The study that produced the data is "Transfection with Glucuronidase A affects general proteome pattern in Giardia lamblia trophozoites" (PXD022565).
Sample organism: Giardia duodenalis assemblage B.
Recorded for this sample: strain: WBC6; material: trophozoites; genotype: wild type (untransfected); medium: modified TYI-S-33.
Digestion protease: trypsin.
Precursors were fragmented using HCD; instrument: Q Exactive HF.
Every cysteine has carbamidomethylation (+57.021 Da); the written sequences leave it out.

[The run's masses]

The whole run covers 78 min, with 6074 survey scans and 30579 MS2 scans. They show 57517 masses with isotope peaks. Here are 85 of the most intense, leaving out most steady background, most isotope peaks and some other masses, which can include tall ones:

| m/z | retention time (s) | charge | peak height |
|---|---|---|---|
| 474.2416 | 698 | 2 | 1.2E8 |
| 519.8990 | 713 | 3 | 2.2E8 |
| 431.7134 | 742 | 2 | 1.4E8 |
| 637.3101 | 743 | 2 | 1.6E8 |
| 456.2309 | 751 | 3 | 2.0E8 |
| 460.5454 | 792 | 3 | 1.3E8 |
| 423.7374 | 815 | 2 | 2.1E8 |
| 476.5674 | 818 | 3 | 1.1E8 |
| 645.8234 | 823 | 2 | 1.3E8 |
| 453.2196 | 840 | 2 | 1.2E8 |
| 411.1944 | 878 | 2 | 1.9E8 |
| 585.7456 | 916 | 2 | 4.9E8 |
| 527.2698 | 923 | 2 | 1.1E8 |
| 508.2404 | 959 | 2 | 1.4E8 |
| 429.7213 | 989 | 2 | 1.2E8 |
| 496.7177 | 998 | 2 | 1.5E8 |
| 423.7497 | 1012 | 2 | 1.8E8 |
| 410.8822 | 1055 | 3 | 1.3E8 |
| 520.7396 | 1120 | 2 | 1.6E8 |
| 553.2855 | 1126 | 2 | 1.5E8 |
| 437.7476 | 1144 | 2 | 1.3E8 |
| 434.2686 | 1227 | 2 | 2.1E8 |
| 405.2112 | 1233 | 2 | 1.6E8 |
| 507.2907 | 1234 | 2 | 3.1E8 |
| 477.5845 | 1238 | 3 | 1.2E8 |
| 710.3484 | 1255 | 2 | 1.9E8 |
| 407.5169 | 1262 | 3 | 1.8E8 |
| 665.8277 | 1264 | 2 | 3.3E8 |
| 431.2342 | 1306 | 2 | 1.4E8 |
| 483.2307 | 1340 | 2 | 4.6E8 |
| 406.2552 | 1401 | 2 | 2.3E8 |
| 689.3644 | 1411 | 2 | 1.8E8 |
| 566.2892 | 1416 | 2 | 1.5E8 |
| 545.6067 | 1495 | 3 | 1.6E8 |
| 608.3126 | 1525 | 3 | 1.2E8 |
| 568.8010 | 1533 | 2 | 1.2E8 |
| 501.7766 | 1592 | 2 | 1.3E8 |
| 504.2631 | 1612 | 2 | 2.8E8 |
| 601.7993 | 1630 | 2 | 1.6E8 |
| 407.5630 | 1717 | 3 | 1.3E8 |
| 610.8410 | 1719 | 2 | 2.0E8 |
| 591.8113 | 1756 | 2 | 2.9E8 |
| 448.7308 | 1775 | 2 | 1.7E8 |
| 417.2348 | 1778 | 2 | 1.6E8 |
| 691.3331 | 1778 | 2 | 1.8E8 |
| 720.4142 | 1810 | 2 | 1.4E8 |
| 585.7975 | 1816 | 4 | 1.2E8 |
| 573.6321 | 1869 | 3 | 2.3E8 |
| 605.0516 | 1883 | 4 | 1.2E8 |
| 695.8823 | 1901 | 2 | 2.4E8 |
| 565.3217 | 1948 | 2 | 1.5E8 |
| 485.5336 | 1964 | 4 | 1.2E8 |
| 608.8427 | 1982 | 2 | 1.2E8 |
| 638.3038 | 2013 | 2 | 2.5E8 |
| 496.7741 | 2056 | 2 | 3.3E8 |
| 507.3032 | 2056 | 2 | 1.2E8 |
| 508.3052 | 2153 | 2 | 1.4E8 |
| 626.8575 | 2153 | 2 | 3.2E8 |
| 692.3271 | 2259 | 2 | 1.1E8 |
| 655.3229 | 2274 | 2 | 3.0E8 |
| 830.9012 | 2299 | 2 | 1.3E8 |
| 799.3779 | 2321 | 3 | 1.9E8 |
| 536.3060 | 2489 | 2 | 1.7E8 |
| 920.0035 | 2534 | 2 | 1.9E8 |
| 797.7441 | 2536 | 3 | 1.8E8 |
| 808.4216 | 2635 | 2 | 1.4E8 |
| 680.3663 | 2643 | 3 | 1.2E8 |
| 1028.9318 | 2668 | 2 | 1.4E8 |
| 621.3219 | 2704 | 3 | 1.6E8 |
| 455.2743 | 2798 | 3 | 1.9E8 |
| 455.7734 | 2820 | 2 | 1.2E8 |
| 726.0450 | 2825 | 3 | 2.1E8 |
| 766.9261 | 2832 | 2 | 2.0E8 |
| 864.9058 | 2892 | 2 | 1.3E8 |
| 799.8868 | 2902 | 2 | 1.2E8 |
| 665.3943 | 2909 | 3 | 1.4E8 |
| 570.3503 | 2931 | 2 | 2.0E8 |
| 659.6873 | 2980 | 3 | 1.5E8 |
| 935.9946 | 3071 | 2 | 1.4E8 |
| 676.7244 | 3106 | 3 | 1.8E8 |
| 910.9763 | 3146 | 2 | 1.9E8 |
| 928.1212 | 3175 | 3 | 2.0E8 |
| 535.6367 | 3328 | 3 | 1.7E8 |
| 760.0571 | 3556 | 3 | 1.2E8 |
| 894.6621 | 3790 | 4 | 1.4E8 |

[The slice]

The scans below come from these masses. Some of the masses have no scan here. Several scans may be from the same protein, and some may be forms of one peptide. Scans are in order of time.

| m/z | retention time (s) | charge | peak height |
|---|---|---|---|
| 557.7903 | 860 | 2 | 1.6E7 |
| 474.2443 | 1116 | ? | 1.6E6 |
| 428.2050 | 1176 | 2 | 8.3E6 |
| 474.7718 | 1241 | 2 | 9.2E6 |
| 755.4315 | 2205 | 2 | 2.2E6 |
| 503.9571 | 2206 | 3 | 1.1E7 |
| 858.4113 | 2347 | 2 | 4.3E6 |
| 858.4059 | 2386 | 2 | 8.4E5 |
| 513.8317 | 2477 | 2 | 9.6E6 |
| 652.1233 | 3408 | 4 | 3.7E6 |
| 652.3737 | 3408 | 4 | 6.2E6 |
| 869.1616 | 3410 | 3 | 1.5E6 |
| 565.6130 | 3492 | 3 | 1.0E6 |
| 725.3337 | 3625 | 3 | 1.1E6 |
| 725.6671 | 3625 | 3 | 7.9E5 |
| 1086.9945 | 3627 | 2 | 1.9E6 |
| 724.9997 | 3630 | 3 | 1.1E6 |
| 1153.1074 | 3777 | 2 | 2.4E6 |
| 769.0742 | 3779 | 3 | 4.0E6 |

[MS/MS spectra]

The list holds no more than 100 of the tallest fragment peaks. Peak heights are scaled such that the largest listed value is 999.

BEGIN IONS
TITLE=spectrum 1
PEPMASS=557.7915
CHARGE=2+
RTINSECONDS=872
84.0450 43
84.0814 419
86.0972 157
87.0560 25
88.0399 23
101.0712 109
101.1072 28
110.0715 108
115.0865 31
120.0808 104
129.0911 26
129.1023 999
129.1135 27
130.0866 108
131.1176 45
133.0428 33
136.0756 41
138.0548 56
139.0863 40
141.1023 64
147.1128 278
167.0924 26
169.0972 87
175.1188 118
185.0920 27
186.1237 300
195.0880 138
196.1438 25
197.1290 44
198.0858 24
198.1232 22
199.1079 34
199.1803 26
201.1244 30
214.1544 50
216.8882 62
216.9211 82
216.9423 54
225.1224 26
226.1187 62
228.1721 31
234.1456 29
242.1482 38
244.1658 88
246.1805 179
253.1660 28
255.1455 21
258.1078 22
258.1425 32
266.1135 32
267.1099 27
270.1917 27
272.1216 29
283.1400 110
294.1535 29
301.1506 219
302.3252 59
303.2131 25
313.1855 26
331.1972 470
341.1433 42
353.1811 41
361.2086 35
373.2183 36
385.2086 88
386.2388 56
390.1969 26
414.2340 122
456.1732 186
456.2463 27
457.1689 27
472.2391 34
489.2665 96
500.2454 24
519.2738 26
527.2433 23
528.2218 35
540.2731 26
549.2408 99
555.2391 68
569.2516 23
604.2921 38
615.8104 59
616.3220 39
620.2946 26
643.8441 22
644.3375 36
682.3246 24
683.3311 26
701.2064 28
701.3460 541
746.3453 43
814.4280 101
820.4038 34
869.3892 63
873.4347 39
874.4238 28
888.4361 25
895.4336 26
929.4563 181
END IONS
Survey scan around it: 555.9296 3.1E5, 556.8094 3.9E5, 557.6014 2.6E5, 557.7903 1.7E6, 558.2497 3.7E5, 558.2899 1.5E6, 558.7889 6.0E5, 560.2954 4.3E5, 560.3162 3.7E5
Labelled peaks:
147.1128,y1 +K
246.1805,y2 +V
361.2086,y3 +D
489.2665,y4 +Q
604.2921,y5 +D
701.3460,y6 +P
814.4280,y7 +L
929.4563,y8 +D
186.1237,b2 +GK
301.1506,b3 +D
414.2340,b4 +L
129.1023,y1-H2O
130.0866,y1-NH3
228.1721,y2-H2O
472.2391,y4-NH3
683.3311,y6-H2O
169.0972,b2-NH3
283.1400,b3-H2O
386.2388,a4
341.1433,int. PDQ
456.1732,int. PDQD
555.2391,int. PDQDV
84.0450,immonium Q-NH3
84.0814,immonium K-NH3
86.0972,immonium L/I
88.0399,immonium D
101.0712,immonium Q
101.1072,immonium K
Top hit: GKDLPDQDVK
Confidence in the match: 99%

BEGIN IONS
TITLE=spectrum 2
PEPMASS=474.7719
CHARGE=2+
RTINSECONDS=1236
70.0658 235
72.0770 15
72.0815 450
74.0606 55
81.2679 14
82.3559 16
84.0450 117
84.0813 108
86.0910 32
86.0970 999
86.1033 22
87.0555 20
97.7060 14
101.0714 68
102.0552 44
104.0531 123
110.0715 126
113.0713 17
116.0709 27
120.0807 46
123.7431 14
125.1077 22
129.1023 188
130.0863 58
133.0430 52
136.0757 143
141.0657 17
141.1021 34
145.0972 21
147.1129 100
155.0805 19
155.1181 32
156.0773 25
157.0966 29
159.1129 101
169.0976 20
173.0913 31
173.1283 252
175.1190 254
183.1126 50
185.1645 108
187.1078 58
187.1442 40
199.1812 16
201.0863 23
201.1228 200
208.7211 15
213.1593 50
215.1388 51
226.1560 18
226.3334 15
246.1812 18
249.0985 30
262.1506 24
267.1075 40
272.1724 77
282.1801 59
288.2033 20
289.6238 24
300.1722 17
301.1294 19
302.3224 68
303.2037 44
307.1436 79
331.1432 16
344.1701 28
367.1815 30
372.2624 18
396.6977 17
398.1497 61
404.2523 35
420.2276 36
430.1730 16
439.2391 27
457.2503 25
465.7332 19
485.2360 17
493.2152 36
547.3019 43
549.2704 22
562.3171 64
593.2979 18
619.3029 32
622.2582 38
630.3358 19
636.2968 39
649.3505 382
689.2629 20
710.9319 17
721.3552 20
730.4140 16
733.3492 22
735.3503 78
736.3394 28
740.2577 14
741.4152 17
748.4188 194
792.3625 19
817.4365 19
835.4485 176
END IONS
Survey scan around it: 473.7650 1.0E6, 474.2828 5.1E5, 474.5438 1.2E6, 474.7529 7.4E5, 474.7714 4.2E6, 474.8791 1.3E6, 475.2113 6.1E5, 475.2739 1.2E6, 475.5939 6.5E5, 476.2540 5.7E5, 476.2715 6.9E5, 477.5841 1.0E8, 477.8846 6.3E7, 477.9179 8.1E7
Labelled peaks:
147.1129,y1 +K
562.3171,y5
649.3505,y6 +S
748.4188,y7 +V
201.1228,b2 +TV
129.1023,y1-H2O
130.0863,y1-NH3
730.4140,y7-H2O
183.1126,b2-H2O
282.1801,b3-H2O
74.0606,a1
173.1283,a2
159.1129,int. VS-CO
169.0976,int. VS-H2O
187.1078,int. VS
72.0815,immonium V
84.0450,immonium Q-NH3
84.0813,immonium K-NH3
86.0970,immonium L/I
101.0714,immonium Q
Top hit: TVVSQSISK
Confidence in the match: 65%
From: H(+)-transporting two-sector ATPase (QR46_3906, A0A132NQY7), if the peptide is right
Apparently also in the isolation window: MEHYQPSELCK, 3+, precursor 474.54. Ions: y2 307.1436, b3 398.1497, y3 420.2276, y4 549.2704, y5 636.2968, y6 733.3492

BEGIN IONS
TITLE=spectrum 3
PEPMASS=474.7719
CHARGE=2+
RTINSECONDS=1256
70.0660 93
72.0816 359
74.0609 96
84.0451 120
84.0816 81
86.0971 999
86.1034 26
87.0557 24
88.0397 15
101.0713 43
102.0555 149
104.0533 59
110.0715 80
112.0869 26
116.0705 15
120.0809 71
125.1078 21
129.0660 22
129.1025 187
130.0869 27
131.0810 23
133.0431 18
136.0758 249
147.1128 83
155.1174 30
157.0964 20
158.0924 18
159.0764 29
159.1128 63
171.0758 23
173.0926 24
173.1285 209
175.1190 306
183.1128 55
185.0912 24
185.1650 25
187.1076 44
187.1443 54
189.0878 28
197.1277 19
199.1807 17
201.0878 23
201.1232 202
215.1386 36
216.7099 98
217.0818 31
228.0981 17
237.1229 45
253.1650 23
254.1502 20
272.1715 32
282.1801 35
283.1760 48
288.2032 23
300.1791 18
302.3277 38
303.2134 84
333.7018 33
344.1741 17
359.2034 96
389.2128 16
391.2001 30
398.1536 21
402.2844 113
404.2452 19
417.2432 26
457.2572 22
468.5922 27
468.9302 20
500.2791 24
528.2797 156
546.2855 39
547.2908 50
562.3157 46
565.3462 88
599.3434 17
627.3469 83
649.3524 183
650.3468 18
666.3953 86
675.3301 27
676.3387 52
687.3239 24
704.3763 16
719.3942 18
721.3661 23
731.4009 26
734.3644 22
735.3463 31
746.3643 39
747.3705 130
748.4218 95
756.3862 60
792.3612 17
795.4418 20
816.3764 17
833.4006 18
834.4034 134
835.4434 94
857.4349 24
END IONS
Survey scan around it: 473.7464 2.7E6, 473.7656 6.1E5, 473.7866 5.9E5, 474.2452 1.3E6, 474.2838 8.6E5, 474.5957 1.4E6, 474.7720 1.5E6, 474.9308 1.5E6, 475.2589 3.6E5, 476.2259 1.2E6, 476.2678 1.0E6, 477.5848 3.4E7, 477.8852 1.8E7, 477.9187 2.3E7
Labelled peaks:
147.1128,y1 +K
562.3157,y5
649.3524,y6 +S
748.4218,y7 +V
201.1232,b2 +TV
129.1025,y1-H2O
130.0869,y1-NH3
731.4009,y7-NH3
183.1128,b2-H2O
282.1801,b3-H2O
74.0609,a1
173.1285,a2
72.0816,immonium V
84.0451,immonium Q-NH3
84.0816,immonium K-NH3
86.0971,immonium L/I
101.0713,immonium Q
Top hit: TVVSQSISK
Confidence in the match: 65%
From: H(+)-transporting two-sector ATPase (QR46_3906, A0A132NQY7), if the peptide is right
Apparently also in the isolation window: LREEVETYVKR, 3+, precursor 474.60. Ions: y1 175.1190, y2 303.2134, y3 402.2844, b4 528.2797, y4 565.3462, b5 627.3469, y5 666.3953, b6 756.3862, b7 857.4349

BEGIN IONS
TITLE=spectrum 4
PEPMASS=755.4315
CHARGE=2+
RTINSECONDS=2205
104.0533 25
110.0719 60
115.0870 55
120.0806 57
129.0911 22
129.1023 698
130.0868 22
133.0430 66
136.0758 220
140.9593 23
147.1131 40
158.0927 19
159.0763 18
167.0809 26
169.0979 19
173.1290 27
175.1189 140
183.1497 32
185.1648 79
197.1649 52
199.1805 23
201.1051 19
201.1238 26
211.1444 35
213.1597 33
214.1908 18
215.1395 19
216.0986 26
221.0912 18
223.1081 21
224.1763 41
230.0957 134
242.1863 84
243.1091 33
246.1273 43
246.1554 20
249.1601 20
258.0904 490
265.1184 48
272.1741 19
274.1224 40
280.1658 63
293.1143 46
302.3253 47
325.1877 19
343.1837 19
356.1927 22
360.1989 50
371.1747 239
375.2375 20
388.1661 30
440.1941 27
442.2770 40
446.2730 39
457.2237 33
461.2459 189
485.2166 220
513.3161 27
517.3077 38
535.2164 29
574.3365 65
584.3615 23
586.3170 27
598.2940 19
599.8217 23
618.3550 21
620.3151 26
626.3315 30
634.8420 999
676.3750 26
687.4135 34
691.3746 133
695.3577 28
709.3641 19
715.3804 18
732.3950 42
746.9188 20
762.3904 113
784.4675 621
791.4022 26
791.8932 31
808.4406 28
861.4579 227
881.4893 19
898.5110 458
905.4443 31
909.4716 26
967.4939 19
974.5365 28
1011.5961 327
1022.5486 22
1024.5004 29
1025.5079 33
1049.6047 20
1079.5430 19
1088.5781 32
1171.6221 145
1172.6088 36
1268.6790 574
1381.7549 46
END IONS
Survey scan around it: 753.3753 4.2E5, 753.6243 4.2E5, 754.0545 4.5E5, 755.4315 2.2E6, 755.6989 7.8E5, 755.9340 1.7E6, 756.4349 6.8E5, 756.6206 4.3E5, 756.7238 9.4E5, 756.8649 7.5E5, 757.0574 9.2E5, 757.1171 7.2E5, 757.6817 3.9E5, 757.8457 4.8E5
Labelled peaks:
175.1189,y1 +R
360.1989,y3 +GQ
461.2459,y4 +T
574.3365,y5 +I
687.4135,y6 +L
784.4675,y7 +P
898.5110,y8 +N
1011.5961,y9 +I
1171.6221,y10 +C
586.3170,y10++
1268.6790,y11 +P
634.8420,y11++
1381.7549,y12 +L
242.1863,b2 +KL
158.0927,y1-NH3
881.4893,y8-NH3
626.3315,y11-NH3++
224.1763,b2-H2O
709.3641,b6-NH3
214.1908,a2
746.9188,prec-NH3++
159.0763,int. TG
183.1497,int. LP-CO
211.1444,int. LP
215.1395,int. IT
230.0957,int. PC-CO
246.1273,int. CI-CO
258.0904,int. PC
274.1224,int. CI
325.1877,int. INP
371.1747,int. LPC
388.1661,int. CIN
485.2166,int. PCIN
695.3577,int. PCINPL
133.0430,immonium C(cam)
Top hit: KLPCINPLITGQR
Confidence in the match: 99%
From: H(+)-transporting two-sector ATPase (QR46_3906, A0A132NQY7)
Apparently also in the isolation window: YEQNIVAASNMLR, 2+, precursor 754.88. Ions: b2 293.1143, b4 535.2164, y5 620.3151, y7 762.3904, y8 861.4579

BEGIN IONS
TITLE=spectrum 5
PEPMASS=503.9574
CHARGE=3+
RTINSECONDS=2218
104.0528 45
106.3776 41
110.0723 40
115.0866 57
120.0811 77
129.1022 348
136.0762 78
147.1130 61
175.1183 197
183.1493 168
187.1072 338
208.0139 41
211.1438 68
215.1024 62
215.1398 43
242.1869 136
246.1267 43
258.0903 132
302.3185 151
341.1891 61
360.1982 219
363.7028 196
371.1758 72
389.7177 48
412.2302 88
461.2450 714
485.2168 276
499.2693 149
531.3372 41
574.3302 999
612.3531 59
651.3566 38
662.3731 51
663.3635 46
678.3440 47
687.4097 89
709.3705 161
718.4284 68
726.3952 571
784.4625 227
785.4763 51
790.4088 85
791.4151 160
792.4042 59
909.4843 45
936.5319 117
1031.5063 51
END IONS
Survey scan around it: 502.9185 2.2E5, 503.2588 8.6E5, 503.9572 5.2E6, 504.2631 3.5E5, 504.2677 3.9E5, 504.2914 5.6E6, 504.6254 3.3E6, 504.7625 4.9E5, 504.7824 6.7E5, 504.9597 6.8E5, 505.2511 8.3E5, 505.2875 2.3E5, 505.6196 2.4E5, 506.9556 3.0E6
The same neutral mass as scan 4, in a different charge state and at about the same time. Recurring here: that scan's b2, y1, y3, y4, y5, y6 and y7.
Labelled peaks:
175.1183,y1 +R
360.1982,y3 +GQ
461.2450,y4 +T
574.3302,y5 +I
687.4097,y6 +L
784.4625,y7 +P
242.1869,b2 +KL
499.2693,b4 +PC
612.3531,b5 +I
726.3952,b6 +N
363.7028,b6++
412.2302,b7++ +P
936.5319,b8 +L
709.3705,b6-NH3
183.1493,int. LP-CO
211.1438,int. LP
215.1398,int. IT
258.0903,int. PC
371.1758,int. LPC
485.2168,int. PCIN
Top hit: KLPCINPLITGQR
Confidence in the match: 99%
From: H(+)-transporting two-sector ATPase (QR46_3906, A0A132NQY7)

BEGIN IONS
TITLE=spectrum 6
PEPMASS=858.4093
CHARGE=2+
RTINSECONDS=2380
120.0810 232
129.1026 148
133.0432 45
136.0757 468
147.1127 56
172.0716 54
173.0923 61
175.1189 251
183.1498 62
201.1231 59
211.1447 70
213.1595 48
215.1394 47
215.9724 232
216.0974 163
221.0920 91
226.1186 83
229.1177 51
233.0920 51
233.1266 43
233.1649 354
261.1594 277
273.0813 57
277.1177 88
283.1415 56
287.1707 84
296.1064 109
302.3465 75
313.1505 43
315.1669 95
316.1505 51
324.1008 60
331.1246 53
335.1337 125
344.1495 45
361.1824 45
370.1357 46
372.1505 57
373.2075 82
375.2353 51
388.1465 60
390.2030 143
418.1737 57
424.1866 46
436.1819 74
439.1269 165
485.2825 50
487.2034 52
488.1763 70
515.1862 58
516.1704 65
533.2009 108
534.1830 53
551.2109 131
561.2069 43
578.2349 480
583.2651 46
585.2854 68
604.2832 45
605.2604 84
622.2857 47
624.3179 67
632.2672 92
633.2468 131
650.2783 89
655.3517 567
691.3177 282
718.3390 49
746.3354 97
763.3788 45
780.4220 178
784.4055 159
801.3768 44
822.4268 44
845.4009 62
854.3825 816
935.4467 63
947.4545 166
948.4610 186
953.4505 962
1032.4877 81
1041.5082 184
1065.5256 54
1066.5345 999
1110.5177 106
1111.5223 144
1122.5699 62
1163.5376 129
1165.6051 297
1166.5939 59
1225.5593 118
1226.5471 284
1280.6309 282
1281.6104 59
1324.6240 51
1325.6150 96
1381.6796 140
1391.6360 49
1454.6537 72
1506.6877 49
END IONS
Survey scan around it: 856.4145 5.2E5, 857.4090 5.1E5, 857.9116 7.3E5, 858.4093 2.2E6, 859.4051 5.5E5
Labelled peaks:
175.1189,y1 +R
361.1824,y3 +GE
578.2349,y5 +GC
691.3177,y6 +I
854.3825,y7 +Y
953.4505,y8 +V
1066.5345,y9 +I
1165.6051,y10 +V
1280.6309,y11 +D
1381.6796,y12 +T
221.0920,b2 +YG
335.1337,b3 +N
436.1819,b4 +T
551.2109,b5 +D
650.2783,b6 +V
561.2069,y5-NH3
935.4467,y8-H2O
418.1737,b4-H2O
533.2009,b5-H2O
534.1830,b5-NH3
632.2672,b6-H2O
633.2468,b6-NH3
746.3354,b7-NH3
845.4009,b8-NH3
622.2857,a6
172.0716,int. GN
213.1595,int. VI
216.0974,int. NT
316.1505,int. TDV
331.1246,int. NTD
388.1465,int. GNTD
133.0432,immonium C(cam)
136.0757,immonium Y
Top hit: YGNTDVIVYIGCGER
Confidence in the match: 99%
From: H(+)-transporting two-sector ATPase (QR46_3906, A0A132NQY7)

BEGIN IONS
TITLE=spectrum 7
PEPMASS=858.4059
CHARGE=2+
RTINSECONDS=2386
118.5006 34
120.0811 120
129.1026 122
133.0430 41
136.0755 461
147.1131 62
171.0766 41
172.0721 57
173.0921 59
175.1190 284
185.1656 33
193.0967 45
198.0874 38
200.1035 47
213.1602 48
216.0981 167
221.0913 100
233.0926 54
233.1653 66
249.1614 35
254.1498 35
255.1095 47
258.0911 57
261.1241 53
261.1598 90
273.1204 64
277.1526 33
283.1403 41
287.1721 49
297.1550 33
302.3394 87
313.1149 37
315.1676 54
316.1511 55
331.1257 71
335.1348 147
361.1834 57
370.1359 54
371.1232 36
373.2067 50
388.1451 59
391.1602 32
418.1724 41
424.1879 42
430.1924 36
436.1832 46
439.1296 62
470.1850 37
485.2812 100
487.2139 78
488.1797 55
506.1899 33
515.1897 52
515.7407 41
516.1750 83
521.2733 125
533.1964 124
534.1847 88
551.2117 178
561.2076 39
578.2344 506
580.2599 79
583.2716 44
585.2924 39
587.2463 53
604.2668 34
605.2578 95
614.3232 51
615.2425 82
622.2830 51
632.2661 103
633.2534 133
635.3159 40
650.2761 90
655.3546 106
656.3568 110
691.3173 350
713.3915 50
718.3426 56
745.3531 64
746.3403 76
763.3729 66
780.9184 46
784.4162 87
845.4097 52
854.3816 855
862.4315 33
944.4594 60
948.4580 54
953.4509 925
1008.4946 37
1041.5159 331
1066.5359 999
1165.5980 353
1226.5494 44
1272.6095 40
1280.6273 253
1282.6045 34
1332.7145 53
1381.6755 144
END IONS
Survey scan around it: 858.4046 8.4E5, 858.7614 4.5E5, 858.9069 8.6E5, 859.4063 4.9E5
Same precursor as scan 6 and at about the same time. Recurring here: that scan's y5, y6, y7, y8, y9, y10, y11 and y12.
Labelled peaks:
175.1190,y1 +R
361.1834,y3 +GE
578.2344,y5 +GC
691.3173,y6 +I
854.3816,y7 +Y
953.4509,y8 +V
1066.5359,y9 +I
1165.5980,y10 +V
1280.6273,y11 +D
1381.6755,y12 +T
221.0913,b2 +YG
335.1348,b3 +N
436.1832,b4 +T
551.2117,b5 +D
650.2761,b6 +V
862.4315,b8 +IV
561.2076,y5-NH3
418.1724,b4-H2O
533.1964,b5-H2O
534.1847,b5-NH3
632.2661,b6-H2O
633.2534,b6-NH3
745.3531,b7-H2O
746.3403,b7-NH3
845.4097,b8-NH3
193.0967,a2
622.2830,a6
172.0721,int. GN
185.1656,int. VI-CO
198.0874,int. NT-H2O
213.1602,int. VI
216.0981,int. NT
249.1614,int. YI-CO
255.1095,int. GNT-H2O
273.1204,int. GNT
277.1526,int. YI
313.1149,int. NTD-H2O
316.1511,int. TDV
331.1257,int. NTD
388.1451,int. GNTD
430.1924,int. NTDV
133.0430,immonium C(cam)
136.0755,immonium Y
Top hit: YGNTDVIVYIGCGER
Confidence in the match: 99%
From: H(+)-transporting two-sector ATPase (QR46_3906, A0A132NQY7)

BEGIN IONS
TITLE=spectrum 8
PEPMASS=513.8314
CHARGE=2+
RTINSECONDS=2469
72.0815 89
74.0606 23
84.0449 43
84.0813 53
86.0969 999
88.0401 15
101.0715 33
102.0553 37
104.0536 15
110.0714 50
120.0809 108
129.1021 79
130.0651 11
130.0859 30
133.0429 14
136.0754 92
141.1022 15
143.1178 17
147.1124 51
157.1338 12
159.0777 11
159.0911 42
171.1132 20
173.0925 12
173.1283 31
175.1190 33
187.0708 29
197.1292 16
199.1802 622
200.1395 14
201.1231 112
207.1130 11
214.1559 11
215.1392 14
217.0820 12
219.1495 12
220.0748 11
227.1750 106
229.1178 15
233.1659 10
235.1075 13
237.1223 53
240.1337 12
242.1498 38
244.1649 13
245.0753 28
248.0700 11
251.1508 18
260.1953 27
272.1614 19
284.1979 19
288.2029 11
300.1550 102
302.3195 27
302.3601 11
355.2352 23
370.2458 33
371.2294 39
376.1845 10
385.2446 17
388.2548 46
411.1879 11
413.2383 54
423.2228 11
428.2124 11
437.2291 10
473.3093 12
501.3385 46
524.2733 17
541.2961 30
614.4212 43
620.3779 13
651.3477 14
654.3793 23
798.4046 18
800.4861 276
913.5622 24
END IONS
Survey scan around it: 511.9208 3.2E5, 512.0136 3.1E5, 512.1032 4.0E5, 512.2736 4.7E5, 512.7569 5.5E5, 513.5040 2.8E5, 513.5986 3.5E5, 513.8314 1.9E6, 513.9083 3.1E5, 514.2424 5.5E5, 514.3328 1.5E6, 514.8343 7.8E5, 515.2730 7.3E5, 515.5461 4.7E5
Labelled peaks:
147.1124,y1 +K
260.1953,y2 +L
388.2548,y3 +Q
501.3385,y4 +I
614.4212,y5 +I
800.4861,y7 +GE
913.5622,y8 +I
227.1750,b2 +LI
284.1979,b3 +G
413.2383,b4 +E
129.1021,y1-H2O
130.0859,y1-NH3
370.2458,y3-H2O
371.2294,y3-NH3
199.1802,a2
385.2446,a4
143.1178,int. IG-CO
159.0777,int. GE-CO
171.1132,int. IG
187.0708,int. GE
214.1559,int. IQ-CO
242.1498,int. IQ
300.1550,int. IGE
355.2352,int. IIQ
84.0449,immonium E-H2O
84.0813,immonium K-NH3
86.0969,immonium L/I
101.0715,immonium Q
102.0553,immonium E
Top hit: LIGEIIQLK
Confidence in the match: 99%
From: H(+)-transporting two-sector ATPase (QR46_3906, A0A132NQY7)

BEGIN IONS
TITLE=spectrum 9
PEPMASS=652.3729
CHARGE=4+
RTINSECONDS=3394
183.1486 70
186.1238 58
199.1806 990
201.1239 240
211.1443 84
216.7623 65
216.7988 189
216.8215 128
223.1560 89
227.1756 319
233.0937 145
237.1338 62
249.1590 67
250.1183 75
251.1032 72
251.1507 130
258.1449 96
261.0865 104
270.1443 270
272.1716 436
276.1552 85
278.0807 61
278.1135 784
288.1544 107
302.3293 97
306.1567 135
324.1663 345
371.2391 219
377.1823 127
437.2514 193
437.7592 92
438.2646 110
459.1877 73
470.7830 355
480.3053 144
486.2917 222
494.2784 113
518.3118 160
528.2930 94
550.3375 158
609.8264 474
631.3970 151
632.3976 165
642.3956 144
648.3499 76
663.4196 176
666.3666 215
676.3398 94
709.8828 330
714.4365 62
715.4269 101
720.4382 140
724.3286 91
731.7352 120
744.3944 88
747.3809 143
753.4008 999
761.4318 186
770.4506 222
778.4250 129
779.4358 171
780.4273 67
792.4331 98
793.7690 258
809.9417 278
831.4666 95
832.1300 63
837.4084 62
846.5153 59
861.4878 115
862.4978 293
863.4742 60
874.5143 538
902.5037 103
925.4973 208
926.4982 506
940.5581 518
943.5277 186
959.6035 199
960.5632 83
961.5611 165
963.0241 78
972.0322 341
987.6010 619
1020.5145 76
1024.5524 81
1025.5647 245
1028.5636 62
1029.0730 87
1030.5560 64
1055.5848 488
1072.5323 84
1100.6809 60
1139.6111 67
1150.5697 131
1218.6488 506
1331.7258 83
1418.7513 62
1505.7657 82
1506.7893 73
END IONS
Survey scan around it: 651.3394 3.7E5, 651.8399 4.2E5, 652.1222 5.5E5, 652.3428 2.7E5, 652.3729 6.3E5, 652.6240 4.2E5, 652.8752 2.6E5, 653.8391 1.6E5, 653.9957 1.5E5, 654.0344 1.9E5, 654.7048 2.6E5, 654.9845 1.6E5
Labelled peaks:
276.1552,y2 +EK
486.2917,y4 +PL
642.3956,y5 +R
770.4506,y6 +Q
940.5581,y8 +GI
470.7830,y8++
1055.5848,y9 +D
528.2930,y9++
1218.6488,y10 +Y
609.8264,y10++
1331.7258,y11 +I
666.3666,y11++
1418.7513,y12 +S
709.8828,y12++
753.4008,y13++ +S
809.9417,y14++ +L
943.5277,y17++ +PGL
972.0322,y18++ +G
648.3499,y18+++
1028.5636,y19++ +L
731.7352,y20+++ +H
793.7690,y22+++ +SV
831.4666,y23+++ +L
227.1756,b2 +LL
550.3375,b5 +SVH
663.4196,b6 +L
720.4382,b7 +G
874.5143,b9 +PG
437.7592,b9++
987.6010,b10 +L
1100.6809,b11 +L
258.1449,y2-H2O
744.3944,y13-H2O++
963.0241,y18-H2O++
199.1806,a2
846.5153,a9
959.6035,a10
183.1486,int. PL-CO
201.1239,int. LS
211.1443,int. PL
223.1560,int. HL-CO
237.1338,int. VH
251.1507,int. HL
270.1443,int. LSS-H2O
288.1544,int. LSS
306.1567,int. SVH-H2O
324.1663,int. SVH
437.2514,int. LSVH
438.2646,b9++ isotope
1029.0730,y19++ isotope
Top hit: LLSVHLGPGLLSSIYDGIQRPLEK at M+1
Confidence in the match: 99%
From: H(+)-transporting two-sector ATPase (QR46_3906, A0A132NQY7)

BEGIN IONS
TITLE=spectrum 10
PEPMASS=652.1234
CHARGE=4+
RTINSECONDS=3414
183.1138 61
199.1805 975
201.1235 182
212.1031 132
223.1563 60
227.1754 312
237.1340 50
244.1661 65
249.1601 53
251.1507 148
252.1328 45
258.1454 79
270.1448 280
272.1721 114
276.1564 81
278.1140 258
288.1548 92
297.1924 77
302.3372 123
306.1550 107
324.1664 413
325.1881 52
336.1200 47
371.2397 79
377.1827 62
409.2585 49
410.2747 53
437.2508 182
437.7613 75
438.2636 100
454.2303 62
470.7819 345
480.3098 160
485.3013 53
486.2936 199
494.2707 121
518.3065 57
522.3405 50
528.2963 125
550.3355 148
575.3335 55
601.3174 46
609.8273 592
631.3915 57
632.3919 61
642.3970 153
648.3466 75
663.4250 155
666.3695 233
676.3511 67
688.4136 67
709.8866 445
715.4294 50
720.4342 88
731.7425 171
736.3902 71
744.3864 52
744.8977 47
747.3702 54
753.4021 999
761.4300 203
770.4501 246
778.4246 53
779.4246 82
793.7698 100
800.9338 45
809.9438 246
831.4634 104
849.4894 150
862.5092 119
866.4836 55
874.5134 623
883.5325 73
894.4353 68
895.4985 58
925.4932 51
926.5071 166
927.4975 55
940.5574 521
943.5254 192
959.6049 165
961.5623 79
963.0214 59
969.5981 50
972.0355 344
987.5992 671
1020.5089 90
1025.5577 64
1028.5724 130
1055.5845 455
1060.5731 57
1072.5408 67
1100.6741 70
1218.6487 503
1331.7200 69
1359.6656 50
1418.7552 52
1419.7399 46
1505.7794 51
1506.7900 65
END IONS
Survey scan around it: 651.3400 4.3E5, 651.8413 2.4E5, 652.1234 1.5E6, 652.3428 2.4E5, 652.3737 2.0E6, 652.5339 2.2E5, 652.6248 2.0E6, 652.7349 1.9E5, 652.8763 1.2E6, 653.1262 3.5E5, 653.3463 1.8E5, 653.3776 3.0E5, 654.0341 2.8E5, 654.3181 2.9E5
Labelled peaks:
276.1564,y2 +EK
486.2936,y4 +PL
642.3970,y5 +R
770.4501,y6 +Q
883.5325,y7 +I
940.5574,y8 +G
470.7819,y8++
1055.5845,y9 +D
528.2963,y9++
1218.6487,y10 +Y
609.8273,y10++
1331.7200,y11 +I
666.3695,y11++
1418.7552,y12 +S
709.8866,y12++
1505.7794,y13 +S
753.4021,y13++
809.9438,y14++ +L
866.4836,y15++ +L
943.5254,y17++ +PG
972.0355,y18++ +G
1028.5724,y19++ +L
731.7425,y20+++ +H
793.7698,y22+++ +SV
831.4634,y23+++ +L
227.1754,b2 +LL
550.3355,b5 +SVH
663.4250,b6 +L
720.4342,b7 +G
874.5134,b9 +PG
437.7613,b9++
987.5992,b10 +L
1100.6741,b11 +L
258.1454,y2-H2O
601.3174,y10-NH3++
744.3864,y13-H2O++
744.8977,y13-NH3++
800.9338,y14-H2O++
963.0214,y18-H2O++
969.5981,b10-H2O
485.3013,b10-H2O++
199.1805,a2
522.3405,a5
959.6049,a10
183.1138,int. LS-H2O
201.1235,int. LS
212.1031,int. GPG
223.1563,int. HL-CO
237.1340,int. VH
251.1507,int. HL
270.1448,int. LSS-H2O
288.1548,int. LSS
306.1550,int. SVH-H2O
324.1664,int. SVH
325.1881,int. LGPG
336.1200,int. YDG
437.2508,int. LSVH
1506.7900,y13 isotope
Top hit: LLSVHLGPGLLSSIYDGIQRPLEK
Confidence in the match: 99%
From: H(+)-transporting two-sector ATPase (QR46_3906, A0A132NQY7)
Apparently also in the isolation window: YNVFM[Oxidation]LFVPR, 2+, precursor 651.34. Ions: y2 272.1721, b2 278.1140, y3 371.2397, b3 377.1827, y4 518.3065, y5 631.3915, y6 778.4246, y7 925.4932

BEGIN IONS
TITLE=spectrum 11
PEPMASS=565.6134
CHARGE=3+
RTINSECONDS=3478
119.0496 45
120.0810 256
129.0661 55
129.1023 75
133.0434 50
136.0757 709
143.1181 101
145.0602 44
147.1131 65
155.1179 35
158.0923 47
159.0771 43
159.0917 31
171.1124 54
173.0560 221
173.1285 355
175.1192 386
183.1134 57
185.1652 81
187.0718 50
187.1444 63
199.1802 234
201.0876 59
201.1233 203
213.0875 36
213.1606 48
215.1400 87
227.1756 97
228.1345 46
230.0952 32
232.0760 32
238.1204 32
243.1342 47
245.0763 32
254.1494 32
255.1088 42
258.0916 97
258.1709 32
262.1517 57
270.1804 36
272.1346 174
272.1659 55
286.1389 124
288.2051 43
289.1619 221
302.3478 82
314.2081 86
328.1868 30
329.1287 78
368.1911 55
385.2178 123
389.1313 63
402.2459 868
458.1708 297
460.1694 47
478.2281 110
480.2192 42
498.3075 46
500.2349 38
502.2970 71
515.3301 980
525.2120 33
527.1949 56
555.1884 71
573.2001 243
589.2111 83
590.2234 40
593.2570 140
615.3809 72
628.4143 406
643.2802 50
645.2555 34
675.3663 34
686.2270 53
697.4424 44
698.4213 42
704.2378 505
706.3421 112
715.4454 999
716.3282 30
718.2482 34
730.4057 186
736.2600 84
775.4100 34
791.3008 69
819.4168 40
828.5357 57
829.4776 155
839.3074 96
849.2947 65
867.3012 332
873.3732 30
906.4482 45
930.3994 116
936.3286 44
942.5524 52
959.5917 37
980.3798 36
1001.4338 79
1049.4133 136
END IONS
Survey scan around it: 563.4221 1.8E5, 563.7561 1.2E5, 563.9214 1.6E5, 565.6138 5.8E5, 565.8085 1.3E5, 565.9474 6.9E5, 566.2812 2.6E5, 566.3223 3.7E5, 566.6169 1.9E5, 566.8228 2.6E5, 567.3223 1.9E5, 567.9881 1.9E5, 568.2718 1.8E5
Labelled peaks: no assignments
Top hit: no confident match

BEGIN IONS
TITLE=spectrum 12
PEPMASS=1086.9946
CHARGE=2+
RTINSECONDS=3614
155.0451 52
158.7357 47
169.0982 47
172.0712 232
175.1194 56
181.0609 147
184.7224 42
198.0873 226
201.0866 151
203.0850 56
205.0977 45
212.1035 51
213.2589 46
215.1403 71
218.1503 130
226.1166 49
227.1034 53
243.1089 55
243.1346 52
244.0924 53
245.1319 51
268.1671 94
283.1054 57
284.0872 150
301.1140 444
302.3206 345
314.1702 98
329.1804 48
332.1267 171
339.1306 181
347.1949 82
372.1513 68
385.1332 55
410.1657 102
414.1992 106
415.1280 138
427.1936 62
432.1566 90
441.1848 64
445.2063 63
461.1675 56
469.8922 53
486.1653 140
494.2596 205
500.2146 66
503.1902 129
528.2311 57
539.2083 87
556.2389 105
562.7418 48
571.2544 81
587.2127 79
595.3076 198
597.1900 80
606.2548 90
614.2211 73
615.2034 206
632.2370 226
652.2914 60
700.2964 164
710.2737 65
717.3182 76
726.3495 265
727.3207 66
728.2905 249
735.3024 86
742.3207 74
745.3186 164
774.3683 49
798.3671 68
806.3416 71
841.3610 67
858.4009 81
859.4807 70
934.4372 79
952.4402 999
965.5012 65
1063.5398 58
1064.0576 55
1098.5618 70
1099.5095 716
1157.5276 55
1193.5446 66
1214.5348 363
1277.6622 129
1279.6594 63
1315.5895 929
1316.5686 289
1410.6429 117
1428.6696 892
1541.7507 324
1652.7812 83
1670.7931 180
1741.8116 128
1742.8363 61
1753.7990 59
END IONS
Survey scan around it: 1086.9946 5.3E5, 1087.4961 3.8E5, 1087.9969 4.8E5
Labelled peaks:
218.1503,y2 +AK
347.1949,y3 +E
494.2596,y4 +F
595.3076,y5 +T
726.3495,y6 +M
952.4402,y8 +PE
1099.5095,y9 +F
1214.5348,y10 +D
1315.5895,y11 +T
1428.6696,y12 +L
1541.7507,y13 +I
1670.7931,y14 +E
172.0712,b2 +GN
301.1140,b3 +E
432.1566,b4 +M
503.1902,b5 +A
632.2370,b6 +E
745.3186,b7 +I
858.4009,b8 +L
329.1804,y3-H2O
934.4372,y8-H2O
1410.6429,y12-H2O
1652.7812,y14-H2O
155.0451,b2-NH3
283.1054,b3-H2O
284.0872,b3-NH3
415.1280,b4-NH3
486.1653,b5-NH3
614.2211,b6-H2O
615.2034,b6-NH3
728.2905,b7-NH3
717.3182,a7
201.0866,int. AE
203.0850,int. MA
215.1403,int. LT
227.1034,int. PE
243.1346,int. EI
244.0924,int. NE
314.1702,int. AEI
332.1267,int. EMA
461.1675,int. EMAE
606.2548,int. PEMTF
735.3024,int. PEMTFE
Top hit: GNEMAEILTDFPEMTFEAK
Confidence in the match: 99%
From: H(+)-transporting two-sector ATPase (QR46_3906, A0A132NQY7)

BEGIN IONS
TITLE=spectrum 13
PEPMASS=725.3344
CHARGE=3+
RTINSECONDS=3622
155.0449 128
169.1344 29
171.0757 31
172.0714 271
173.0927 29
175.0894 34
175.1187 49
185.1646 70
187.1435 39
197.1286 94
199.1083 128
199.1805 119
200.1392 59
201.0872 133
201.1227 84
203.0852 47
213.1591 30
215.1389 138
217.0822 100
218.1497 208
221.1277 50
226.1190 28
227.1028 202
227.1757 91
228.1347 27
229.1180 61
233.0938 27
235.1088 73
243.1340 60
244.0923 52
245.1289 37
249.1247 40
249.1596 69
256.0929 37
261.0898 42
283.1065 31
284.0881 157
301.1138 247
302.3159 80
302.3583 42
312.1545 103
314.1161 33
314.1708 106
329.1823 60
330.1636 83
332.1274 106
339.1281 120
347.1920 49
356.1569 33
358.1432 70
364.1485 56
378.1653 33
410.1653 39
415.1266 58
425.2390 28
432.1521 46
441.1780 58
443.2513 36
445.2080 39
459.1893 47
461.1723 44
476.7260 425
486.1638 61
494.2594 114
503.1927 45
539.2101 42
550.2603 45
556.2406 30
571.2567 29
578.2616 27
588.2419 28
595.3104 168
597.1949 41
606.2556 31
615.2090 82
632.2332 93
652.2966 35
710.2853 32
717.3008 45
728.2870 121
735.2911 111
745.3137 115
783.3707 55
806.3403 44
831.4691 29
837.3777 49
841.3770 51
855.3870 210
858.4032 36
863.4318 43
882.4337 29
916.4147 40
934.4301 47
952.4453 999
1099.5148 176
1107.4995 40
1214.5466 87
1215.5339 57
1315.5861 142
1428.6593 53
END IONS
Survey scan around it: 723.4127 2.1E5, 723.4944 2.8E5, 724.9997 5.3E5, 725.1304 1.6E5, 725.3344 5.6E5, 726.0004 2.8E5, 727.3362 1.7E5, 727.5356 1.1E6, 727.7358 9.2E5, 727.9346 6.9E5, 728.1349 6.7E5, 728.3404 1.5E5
Labelled peaks:
218.1497,y2 +AK
347.1920,y3 +E
494.2594,y4 +F
595.3104,y5 +T
855.3870,y7 +EM
952.4453,y8 +P
476.7260,y8++
1099.5148,y9 +F
550.2603,y9++
1214.5466,y10 +D
1315.5861,y11 +T
1428.6593,y12 +L
172.0714,b2 +GN
301.1138,b3 +E
432.1521,b4 +M
503.1927,b5 +A
632.2332,b6 +E
745.3137,b7 +I
858.4032,b8 +L
200.1392,y2-H2O
201.1227,y2-NH3
329.1823,y3-H2O
330.1636,y3-NH3
837.3777,y7-H2O
934.4301,y8-H2O
155.0449,b2-NH3
283.1065,b3-H2O
284.0881,b3-NH3
415.1266,b4-NH3
486.1638,b5-NH3
615.2090,b6-NH3
728.2870,b7-NH3
841.3770,b8-NH3
173.0927,int. AE-CO
175.0894,int. MA-CO
187.1435,int. LT-CO
197.1286,int. LT-H2O
199.1083,int. PE-CO
199.1805,int. IL-CO
201.0872,int. AE
203.0852,int. MA
215.1389,int. LT
217.0822,int. TD
221.1277,int. TF-CO
227.1028,int. PE
227.1757,int. IL
233.0938,int. MT
243.1340,int. EI
244.0923,int. NE
245.1289,int. FP
249.1247,int. TF
261.0898,int. EM
314.1161,int. EMA-H2O
314.1708,int. AEI
332.1274,int. EMA
358.1432,int. PEM
364.1485,int. TDF
378.1653,int. TFE
443.2513,int. ILTD
445.2080,int. MAEI
459.1893,int. PEMT
461.1723,int. EMAE
606.2556,int. PEMTF
Top hit: GNEMAEILTDFPEMTFEAK at M+1
Confidence in the match: 99%
From: H(+)-transporting two-sector ATPase (QR46_3906, A0A132NQY7)

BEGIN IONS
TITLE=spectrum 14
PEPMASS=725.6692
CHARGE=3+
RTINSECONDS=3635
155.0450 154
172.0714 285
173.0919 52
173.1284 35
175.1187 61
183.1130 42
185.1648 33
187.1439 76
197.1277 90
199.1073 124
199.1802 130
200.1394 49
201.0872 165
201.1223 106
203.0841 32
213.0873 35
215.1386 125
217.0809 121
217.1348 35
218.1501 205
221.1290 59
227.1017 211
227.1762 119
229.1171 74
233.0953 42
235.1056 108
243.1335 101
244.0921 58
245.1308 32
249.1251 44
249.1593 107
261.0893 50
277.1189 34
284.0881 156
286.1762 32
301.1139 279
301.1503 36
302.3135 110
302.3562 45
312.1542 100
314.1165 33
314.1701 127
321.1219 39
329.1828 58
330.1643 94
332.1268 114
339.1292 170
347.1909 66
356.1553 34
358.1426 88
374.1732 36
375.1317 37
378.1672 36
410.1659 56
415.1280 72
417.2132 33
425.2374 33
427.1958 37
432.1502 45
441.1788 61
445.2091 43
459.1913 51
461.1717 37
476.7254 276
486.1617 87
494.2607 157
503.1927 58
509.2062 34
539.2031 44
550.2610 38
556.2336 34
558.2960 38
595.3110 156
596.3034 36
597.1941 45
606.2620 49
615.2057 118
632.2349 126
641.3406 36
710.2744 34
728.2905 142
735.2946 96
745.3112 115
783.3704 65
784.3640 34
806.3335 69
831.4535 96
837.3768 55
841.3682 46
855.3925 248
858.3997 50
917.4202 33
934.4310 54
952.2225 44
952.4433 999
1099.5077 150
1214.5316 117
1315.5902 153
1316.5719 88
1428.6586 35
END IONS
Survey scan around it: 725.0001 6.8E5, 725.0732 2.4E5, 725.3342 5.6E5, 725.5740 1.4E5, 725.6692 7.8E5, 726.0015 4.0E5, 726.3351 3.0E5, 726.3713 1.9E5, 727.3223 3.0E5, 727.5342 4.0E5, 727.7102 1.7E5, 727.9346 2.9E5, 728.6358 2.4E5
Labelled peaks:
218.1501,y2 +AK
347.1909,y3 +E
494.2607,y4 +F
595.3110,y5 +T
855.3925,y7 +EM
952.4433,y8 +P
476.7254,y8++
1099.5077,y9 +F
550.2610,y9++
1214.5316,y10 +D
1315.5902,y11 +T
1428.6586,y12 +L
172.0714,b2 +GN
301.1139,b3 +E
432.1502,b4 +M
503.1927,b5 +A
632.2349,b6 +E
745.3112,b7 +I
858.3997,b8 +L
200.1394,y2-H2O
201.1223,y2-NH3
329.1828,y3-H2O
330.1643,y3-NH3
837.3768,y7-H2O
934.4310,y8-H2O
155.0450,b2-NH3
284.0881,b3-NH3
415.1280,b4-NH3
486.1617,b5-NH3
615.2057,b6-NH3
728.2905,b7-NH3
841.3682,b8-NH3
173.0919,int. AE-CO
187.1439,int. LT-CO
197.1277,int. LT-H2O
199.1073,int. PE-CO
199.1802,int. IL-CO
201.0872,int. AE
203.0841,int. MA
215.1386,int. LT
217.0809,int. TD
221.1290,int. TF-CO
227.1017,int. PE
227.1762,int. IL
233.0953,int. MT
243.1335,int. EI
244.0921,int. NE
249.1251,int. TF
261.0893,int. EM
277.1189,int. FE
314.1165,int. EMA-H2O
314.1701,int. AEI
332.1268,int. EMA
358.1426,int. PEM
374.1732,int. FPE
375.1317,int. NEM
378.1672,int. TFE
445.2091,int. MAEI
459.1913,int. PEMT
461.1717,int. EMAE
509.2062,int. EMTF
606.2620,int. PEMTF
Top hit: GNEMAEILTDFPEMTFEAK at M+2
Confidence in the match: 99%
From: H(+)-transporting two-sector ATPase (QR46_3906, A0A132NQY7)

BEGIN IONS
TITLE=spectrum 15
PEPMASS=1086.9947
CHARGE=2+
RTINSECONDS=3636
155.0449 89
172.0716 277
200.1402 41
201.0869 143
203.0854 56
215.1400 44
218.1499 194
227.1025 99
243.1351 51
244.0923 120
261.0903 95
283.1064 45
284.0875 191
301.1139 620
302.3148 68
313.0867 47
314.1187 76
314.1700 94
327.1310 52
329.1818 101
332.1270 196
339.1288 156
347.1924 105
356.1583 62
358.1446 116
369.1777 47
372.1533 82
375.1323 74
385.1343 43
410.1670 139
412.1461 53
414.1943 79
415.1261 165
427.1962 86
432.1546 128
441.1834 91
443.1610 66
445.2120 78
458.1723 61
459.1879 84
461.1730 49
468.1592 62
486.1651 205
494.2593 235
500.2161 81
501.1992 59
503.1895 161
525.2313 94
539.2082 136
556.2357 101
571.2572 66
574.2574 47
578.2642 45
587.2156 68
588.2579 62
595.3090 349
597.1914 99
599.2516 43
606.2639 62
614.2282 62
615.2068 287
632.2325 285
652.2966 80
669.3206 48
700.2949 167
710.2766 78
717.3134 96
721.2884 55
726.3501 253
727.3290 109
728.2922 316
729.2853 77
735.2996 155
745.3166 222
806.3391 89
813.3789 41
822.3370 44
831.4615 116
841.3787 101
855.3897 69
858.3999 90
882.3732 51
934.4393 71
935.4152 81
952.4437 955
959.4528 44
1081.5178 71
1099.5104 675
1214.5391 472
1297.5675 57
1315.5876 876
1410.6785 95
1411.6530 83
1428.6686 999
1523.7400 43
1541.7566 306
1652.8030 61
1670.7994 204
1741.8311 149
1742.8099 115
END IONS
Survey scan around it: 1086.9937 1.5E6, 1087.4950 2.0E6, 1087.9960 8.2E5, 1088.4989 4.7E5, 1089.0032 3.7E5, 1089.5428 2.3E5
Same precursor as scan 12 and at about the same time. The peaks in common include scan 12's y6, y8, y9, y10, y11, y12, y13 and y14.
Labelled peaks:
218.1499,y2 +AK
347.1924,y3 +E
494.2593,y4 +F
595.3090,y5 +T
726.3501,y6 +M
855.3897,y7 +E
952.4437,y8 +P
1099.5104,y9 +F
1214.5391,y10 +D
1315.5876,y11 +T
1428.6686,y12 +L
1541.7566,y13 +I
1670.7994,y14 +E
1741.8311,y15 +A
172.0716,b2 +GN
301.1139,b3 +E
432.1546,b4 +M
503.1895,b5 +A
632.2325,b6 +E
745.3166,b7 +I
858.3999,b8 +L
959.4528,b9 +T
200.1402,y2-H2O
329.1818,y3-H2O
934.4393,y8-H2O
935.4152,y8-NH3
1297.5675,y11-H2O
1411.6530,y12-NH3
1523.7400,y13-H2O
155.0449,b2-NH3
283.1064,b3-H2O
284.0875,b3-NH3
415.1261,b4-NH3
486.1651,b5-NH3
614.2282,b6-H2O
615.2068,b6-NH3
728.2922,b7-NH3
841.3787,b8-NH3
201.0869,int. AE
203.0854,int. MA
215.1400,int. LT
227.1025,int. PE
243.1351,int. EI
244.0923,int. NE
261.0903,int. EM
314.1187,int. EMA-H2O
314.1700,int. AEI
332.1270,int. EMA
358.1446,int. PEM
375.1323,int. NEM
445.2120,int. MAEI
459.1879,int. PEMT
461.1730,int. EMAE
735.2996,int. PEMTFE
Top hit: GNEMAEILTDFPEMTFEAK
Confidence in the match: 99%
From: H(+)-transporting two-sector ATPase (QR46_3906, A0A132NQY7)

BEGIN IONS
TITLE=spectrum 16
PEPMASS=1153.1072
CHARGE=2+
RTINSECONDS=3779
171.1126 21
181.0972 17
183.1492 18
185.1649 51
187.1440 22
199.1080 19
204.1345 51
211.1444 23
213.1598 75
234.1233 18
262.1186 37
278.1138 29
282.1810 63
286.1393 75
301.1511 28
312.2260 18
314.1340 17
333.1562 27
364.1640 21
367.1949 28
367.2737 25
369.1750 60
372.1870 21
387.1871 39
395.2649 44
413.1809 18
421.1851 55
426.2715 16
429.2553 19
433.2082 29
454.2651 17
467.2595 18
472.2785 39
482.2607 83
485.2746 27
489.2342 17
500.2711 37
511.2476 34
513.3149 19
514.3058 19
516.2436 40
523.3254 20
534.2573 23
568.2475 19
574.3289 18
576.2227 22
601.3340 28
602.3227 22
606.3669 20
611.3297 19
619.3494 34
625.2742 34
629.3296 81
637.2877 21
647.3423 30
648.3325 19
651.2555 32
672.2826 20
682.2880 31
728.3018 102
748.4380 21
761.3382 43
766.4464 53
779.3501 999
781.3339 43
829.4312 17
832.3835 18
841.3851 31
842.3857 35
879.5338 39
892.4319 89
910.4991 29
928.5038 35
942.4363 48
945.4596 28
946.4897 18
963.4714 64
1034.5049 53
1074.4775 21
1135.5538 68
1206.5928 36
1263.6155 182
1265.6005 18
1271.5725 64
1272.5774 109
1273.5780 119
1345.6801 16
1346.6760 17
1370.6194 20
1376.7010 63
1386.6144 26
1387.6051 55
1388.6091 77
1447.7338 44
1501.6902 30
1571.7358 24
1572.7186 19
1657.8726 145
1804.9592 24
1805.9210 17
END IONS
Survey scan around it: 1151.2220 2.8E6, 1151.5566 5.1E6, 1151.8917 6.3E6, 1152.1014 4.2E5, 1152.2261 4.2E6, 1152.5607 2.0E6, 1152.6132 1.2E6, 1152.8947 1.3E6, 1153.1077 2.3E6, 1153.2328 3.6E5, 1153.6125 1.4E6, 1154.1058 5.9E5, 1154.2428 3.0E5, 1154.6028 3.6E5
Labelled peaks:
204.1345,y2 +GK
364.1640,y3 +C
421.1851,y4 +G
568.2475,y5 +F
625.2742,y6 +G
779.3501,y8 +PG
892.4319,y9 +I
963.4714,y10 +A
1034.5049,y11 +A
1135.5538,y12 +T
1206.5928,y13 +A
1263.6155,y14 +G
1376.7010,y15 +I
1447.7338,y16 +A
1657.8726,y18 +PL
829.4312,y18++
387.1871,b4
500.2711,b5 +L
647.3423,b6 +F
928.5038,b9 +PLA
369.1750,b4-H2O
482.2607,b5-H2O
629.3296,b6-H2O
910.4991,b9-H2O
187.1440,a2
472.2785,a5
171.1126,int. GL
183.1492,int. PL-CO
211.1444,int. PL
262.1186,int. GGF
282.1810,int. PLA
286.1393,int. LDG
301.1511,int. GATA
395.2649,int. PLAI
433.2082,int. DGLF
523.3254,int. PLAIGA
576.2227,int. PGGFGC
Top hit: TLDGLFPLAIGATAAIPGGFGCGK at M+1
Confidence in the match: 99%
From: H(+)-transporting two-sector ATPase (QR46_3906, A0A132NQY7)

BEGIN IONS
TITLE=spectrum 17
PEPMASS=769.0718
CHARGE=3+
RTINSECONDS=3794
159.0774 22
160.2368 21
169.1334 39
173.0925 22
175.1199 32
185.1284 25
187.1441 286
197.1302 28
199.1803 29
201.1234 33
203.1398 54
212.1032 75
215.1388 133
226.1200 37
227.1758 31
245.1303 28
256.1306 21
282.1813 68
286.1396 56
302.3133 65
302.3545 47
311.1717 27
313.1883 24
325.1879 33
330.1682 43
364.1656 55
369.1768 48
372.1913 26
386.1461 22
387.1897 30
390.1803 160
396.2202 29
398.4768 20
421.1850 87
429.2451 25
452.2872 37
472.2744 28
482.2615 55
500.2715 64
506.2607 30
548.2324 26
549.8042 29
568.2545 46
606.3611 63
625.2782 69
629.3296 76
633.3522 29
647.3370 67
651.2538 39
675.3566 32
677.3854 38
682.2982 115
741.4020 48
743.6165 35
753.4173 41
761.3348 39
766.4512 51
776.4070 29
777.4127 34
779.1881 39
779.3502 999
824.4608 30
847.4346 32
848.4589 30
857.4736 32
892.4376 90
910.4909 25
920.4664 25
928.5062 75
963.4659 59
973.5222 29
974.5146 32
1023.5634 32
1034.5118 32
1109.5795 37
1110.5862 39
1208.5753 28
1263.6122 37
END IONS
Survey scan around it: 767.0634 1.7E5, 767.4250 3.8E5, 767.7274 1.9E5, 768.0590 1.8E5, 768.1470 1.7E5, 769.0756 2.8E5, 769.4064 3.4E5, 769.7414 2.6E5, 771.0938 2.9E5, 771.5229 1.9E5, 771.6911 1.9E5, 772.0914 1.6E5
Labelled peaks:
364.1656,y3 +CGK
421.1850,y4 +G
568.2545,y5 +F
625.2782,y6 +G
682.2982,y7 +G
779.3502,y8 +P
390.1803,y8++
892.4376,y9 +I
963.4659,y10 +A
1034.5118,y11 +A
1263.6122,y14 +GAT
215.1388,b2 +TL
330.1682,b3 +D
387.1897,b4 +G
500.2715,b5 +L
647.3370,b6 +F
857.4736,b8 +PL
928.5062,b9 +A
197.1302,b2-H2O
369.1768,b4-H2O
482.2615,b5-H2O
629.3296,b6-H2O
910.4909,b9-H2O
187.1441,a2
472.2744,a5
173.0925,int. AT
185.1284,int. LA
212.1032,int. PGG
245.1303,int. FP
282.1813,int. PLA
286.1396,int. LDG
313.1883,int. AIGA
325.1879,int. IPGG
452.2872,int. PLAIG
Top hit: TLDGLFPLAIGATAAIPGGFGCGK at M+1
Confidence in the match: 99%
From: H(+)-transporting two-sector ATPase (QR46_3906, A0A132NQY7)

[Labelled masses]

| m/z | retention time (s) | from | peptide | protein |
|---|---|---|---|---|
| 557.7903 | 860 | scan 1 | GKDLPDQDVK | - |
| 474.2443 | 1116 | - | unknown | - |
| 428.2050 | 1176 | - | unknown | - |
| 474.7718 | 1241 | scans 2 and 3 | TVVSQSISK (uncertain) | H(+)-transporting two-sector ATPase (A0A132NQY7), if the peptide is right |
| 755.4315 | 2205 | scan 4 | KLPCINPLITGQR | H(+)-transporting two-sector ATPase (A0A132NQY7) |
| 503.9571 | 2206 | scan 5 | KLPCINPLITGQR | H(+)-transporting two-sector ATPase (A0A132NQY7) |
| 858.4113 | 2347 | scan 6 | YGNTDVIVYIGCGER | H(+)-transporting two-sector ATPase (A0A132NQY7) |
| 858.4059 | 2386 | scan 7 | YGNTDVIVYIGCGER | H(+)-transporting two-sector ATPase (A0A132NQY7) |
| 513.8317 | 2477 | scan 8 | LIGEIIQLK | H(+)-transporting two-sector ATPase (A0A132NQY7) |
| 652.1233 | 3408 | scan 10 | LLSVHLGPGLLSSIYDGIQRPLEK | H(+)-transporting two-sector ATPase (A0A132NQY7) |
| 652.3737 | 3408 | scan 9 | LLSVHLGPGLLSSIYDGIQRPLEK at M+1 | H(+)-transporting two-sector ATPase (A0A132NQY7) |
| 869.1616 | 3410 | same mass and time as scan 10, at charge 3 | LLSVHLGPGLLSSIYDGIQRPLEK | H(+)-transporting two-sector ATPase (A0A132NQY7) |
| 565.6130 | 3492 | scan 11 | unknown | - |
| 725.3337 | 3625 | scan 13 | GNEMAEILTDFPEMTFEAK at M+1 | H(+)-transporting two-sector ATPase (A0A132NQY7) |
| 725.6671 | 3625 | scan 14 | GNEMAEILTDFPEMTFEAK at M+2 | H(+)-transporting two-sector ATPase (A0A132NQY7) |
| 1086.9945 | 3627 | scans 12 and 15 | GNEMAEILTDFPEMTFEAK | H(+)-transporting two-sector ATPase (A0A132NQY7) |
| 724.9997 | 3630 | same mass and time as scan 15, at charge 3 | GNEMAEILTDFPEMTFEAK | H(+)-transporting two-sector ATPase (A0A132NQY7) |
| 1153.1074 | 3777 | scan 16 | TLDGLFPLAIGATAAIPGGFGCGK at M+1 | H(+)-transporting two-sector ATPase (A0A132NQY7) |
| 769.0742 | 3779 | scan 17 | TLDGLFPLAIGATAAIPGGFGCGK at M+1 | H(+)-transporting two-sector ATPase (A0A132NQY7) |

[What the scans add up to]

- Scans 4, 5, 6, 7, 8, 9, 10, 12, 13, 14, 15, 16 and 17: 6 peptides of H(+)-transporting two-sector ATPase (QR46_3906, A0A132NQY7). These scans cover residues 60-68, 95-118, 244-280 and 290-323 of its 674 residues. Scans 2 and 3 may belong here too.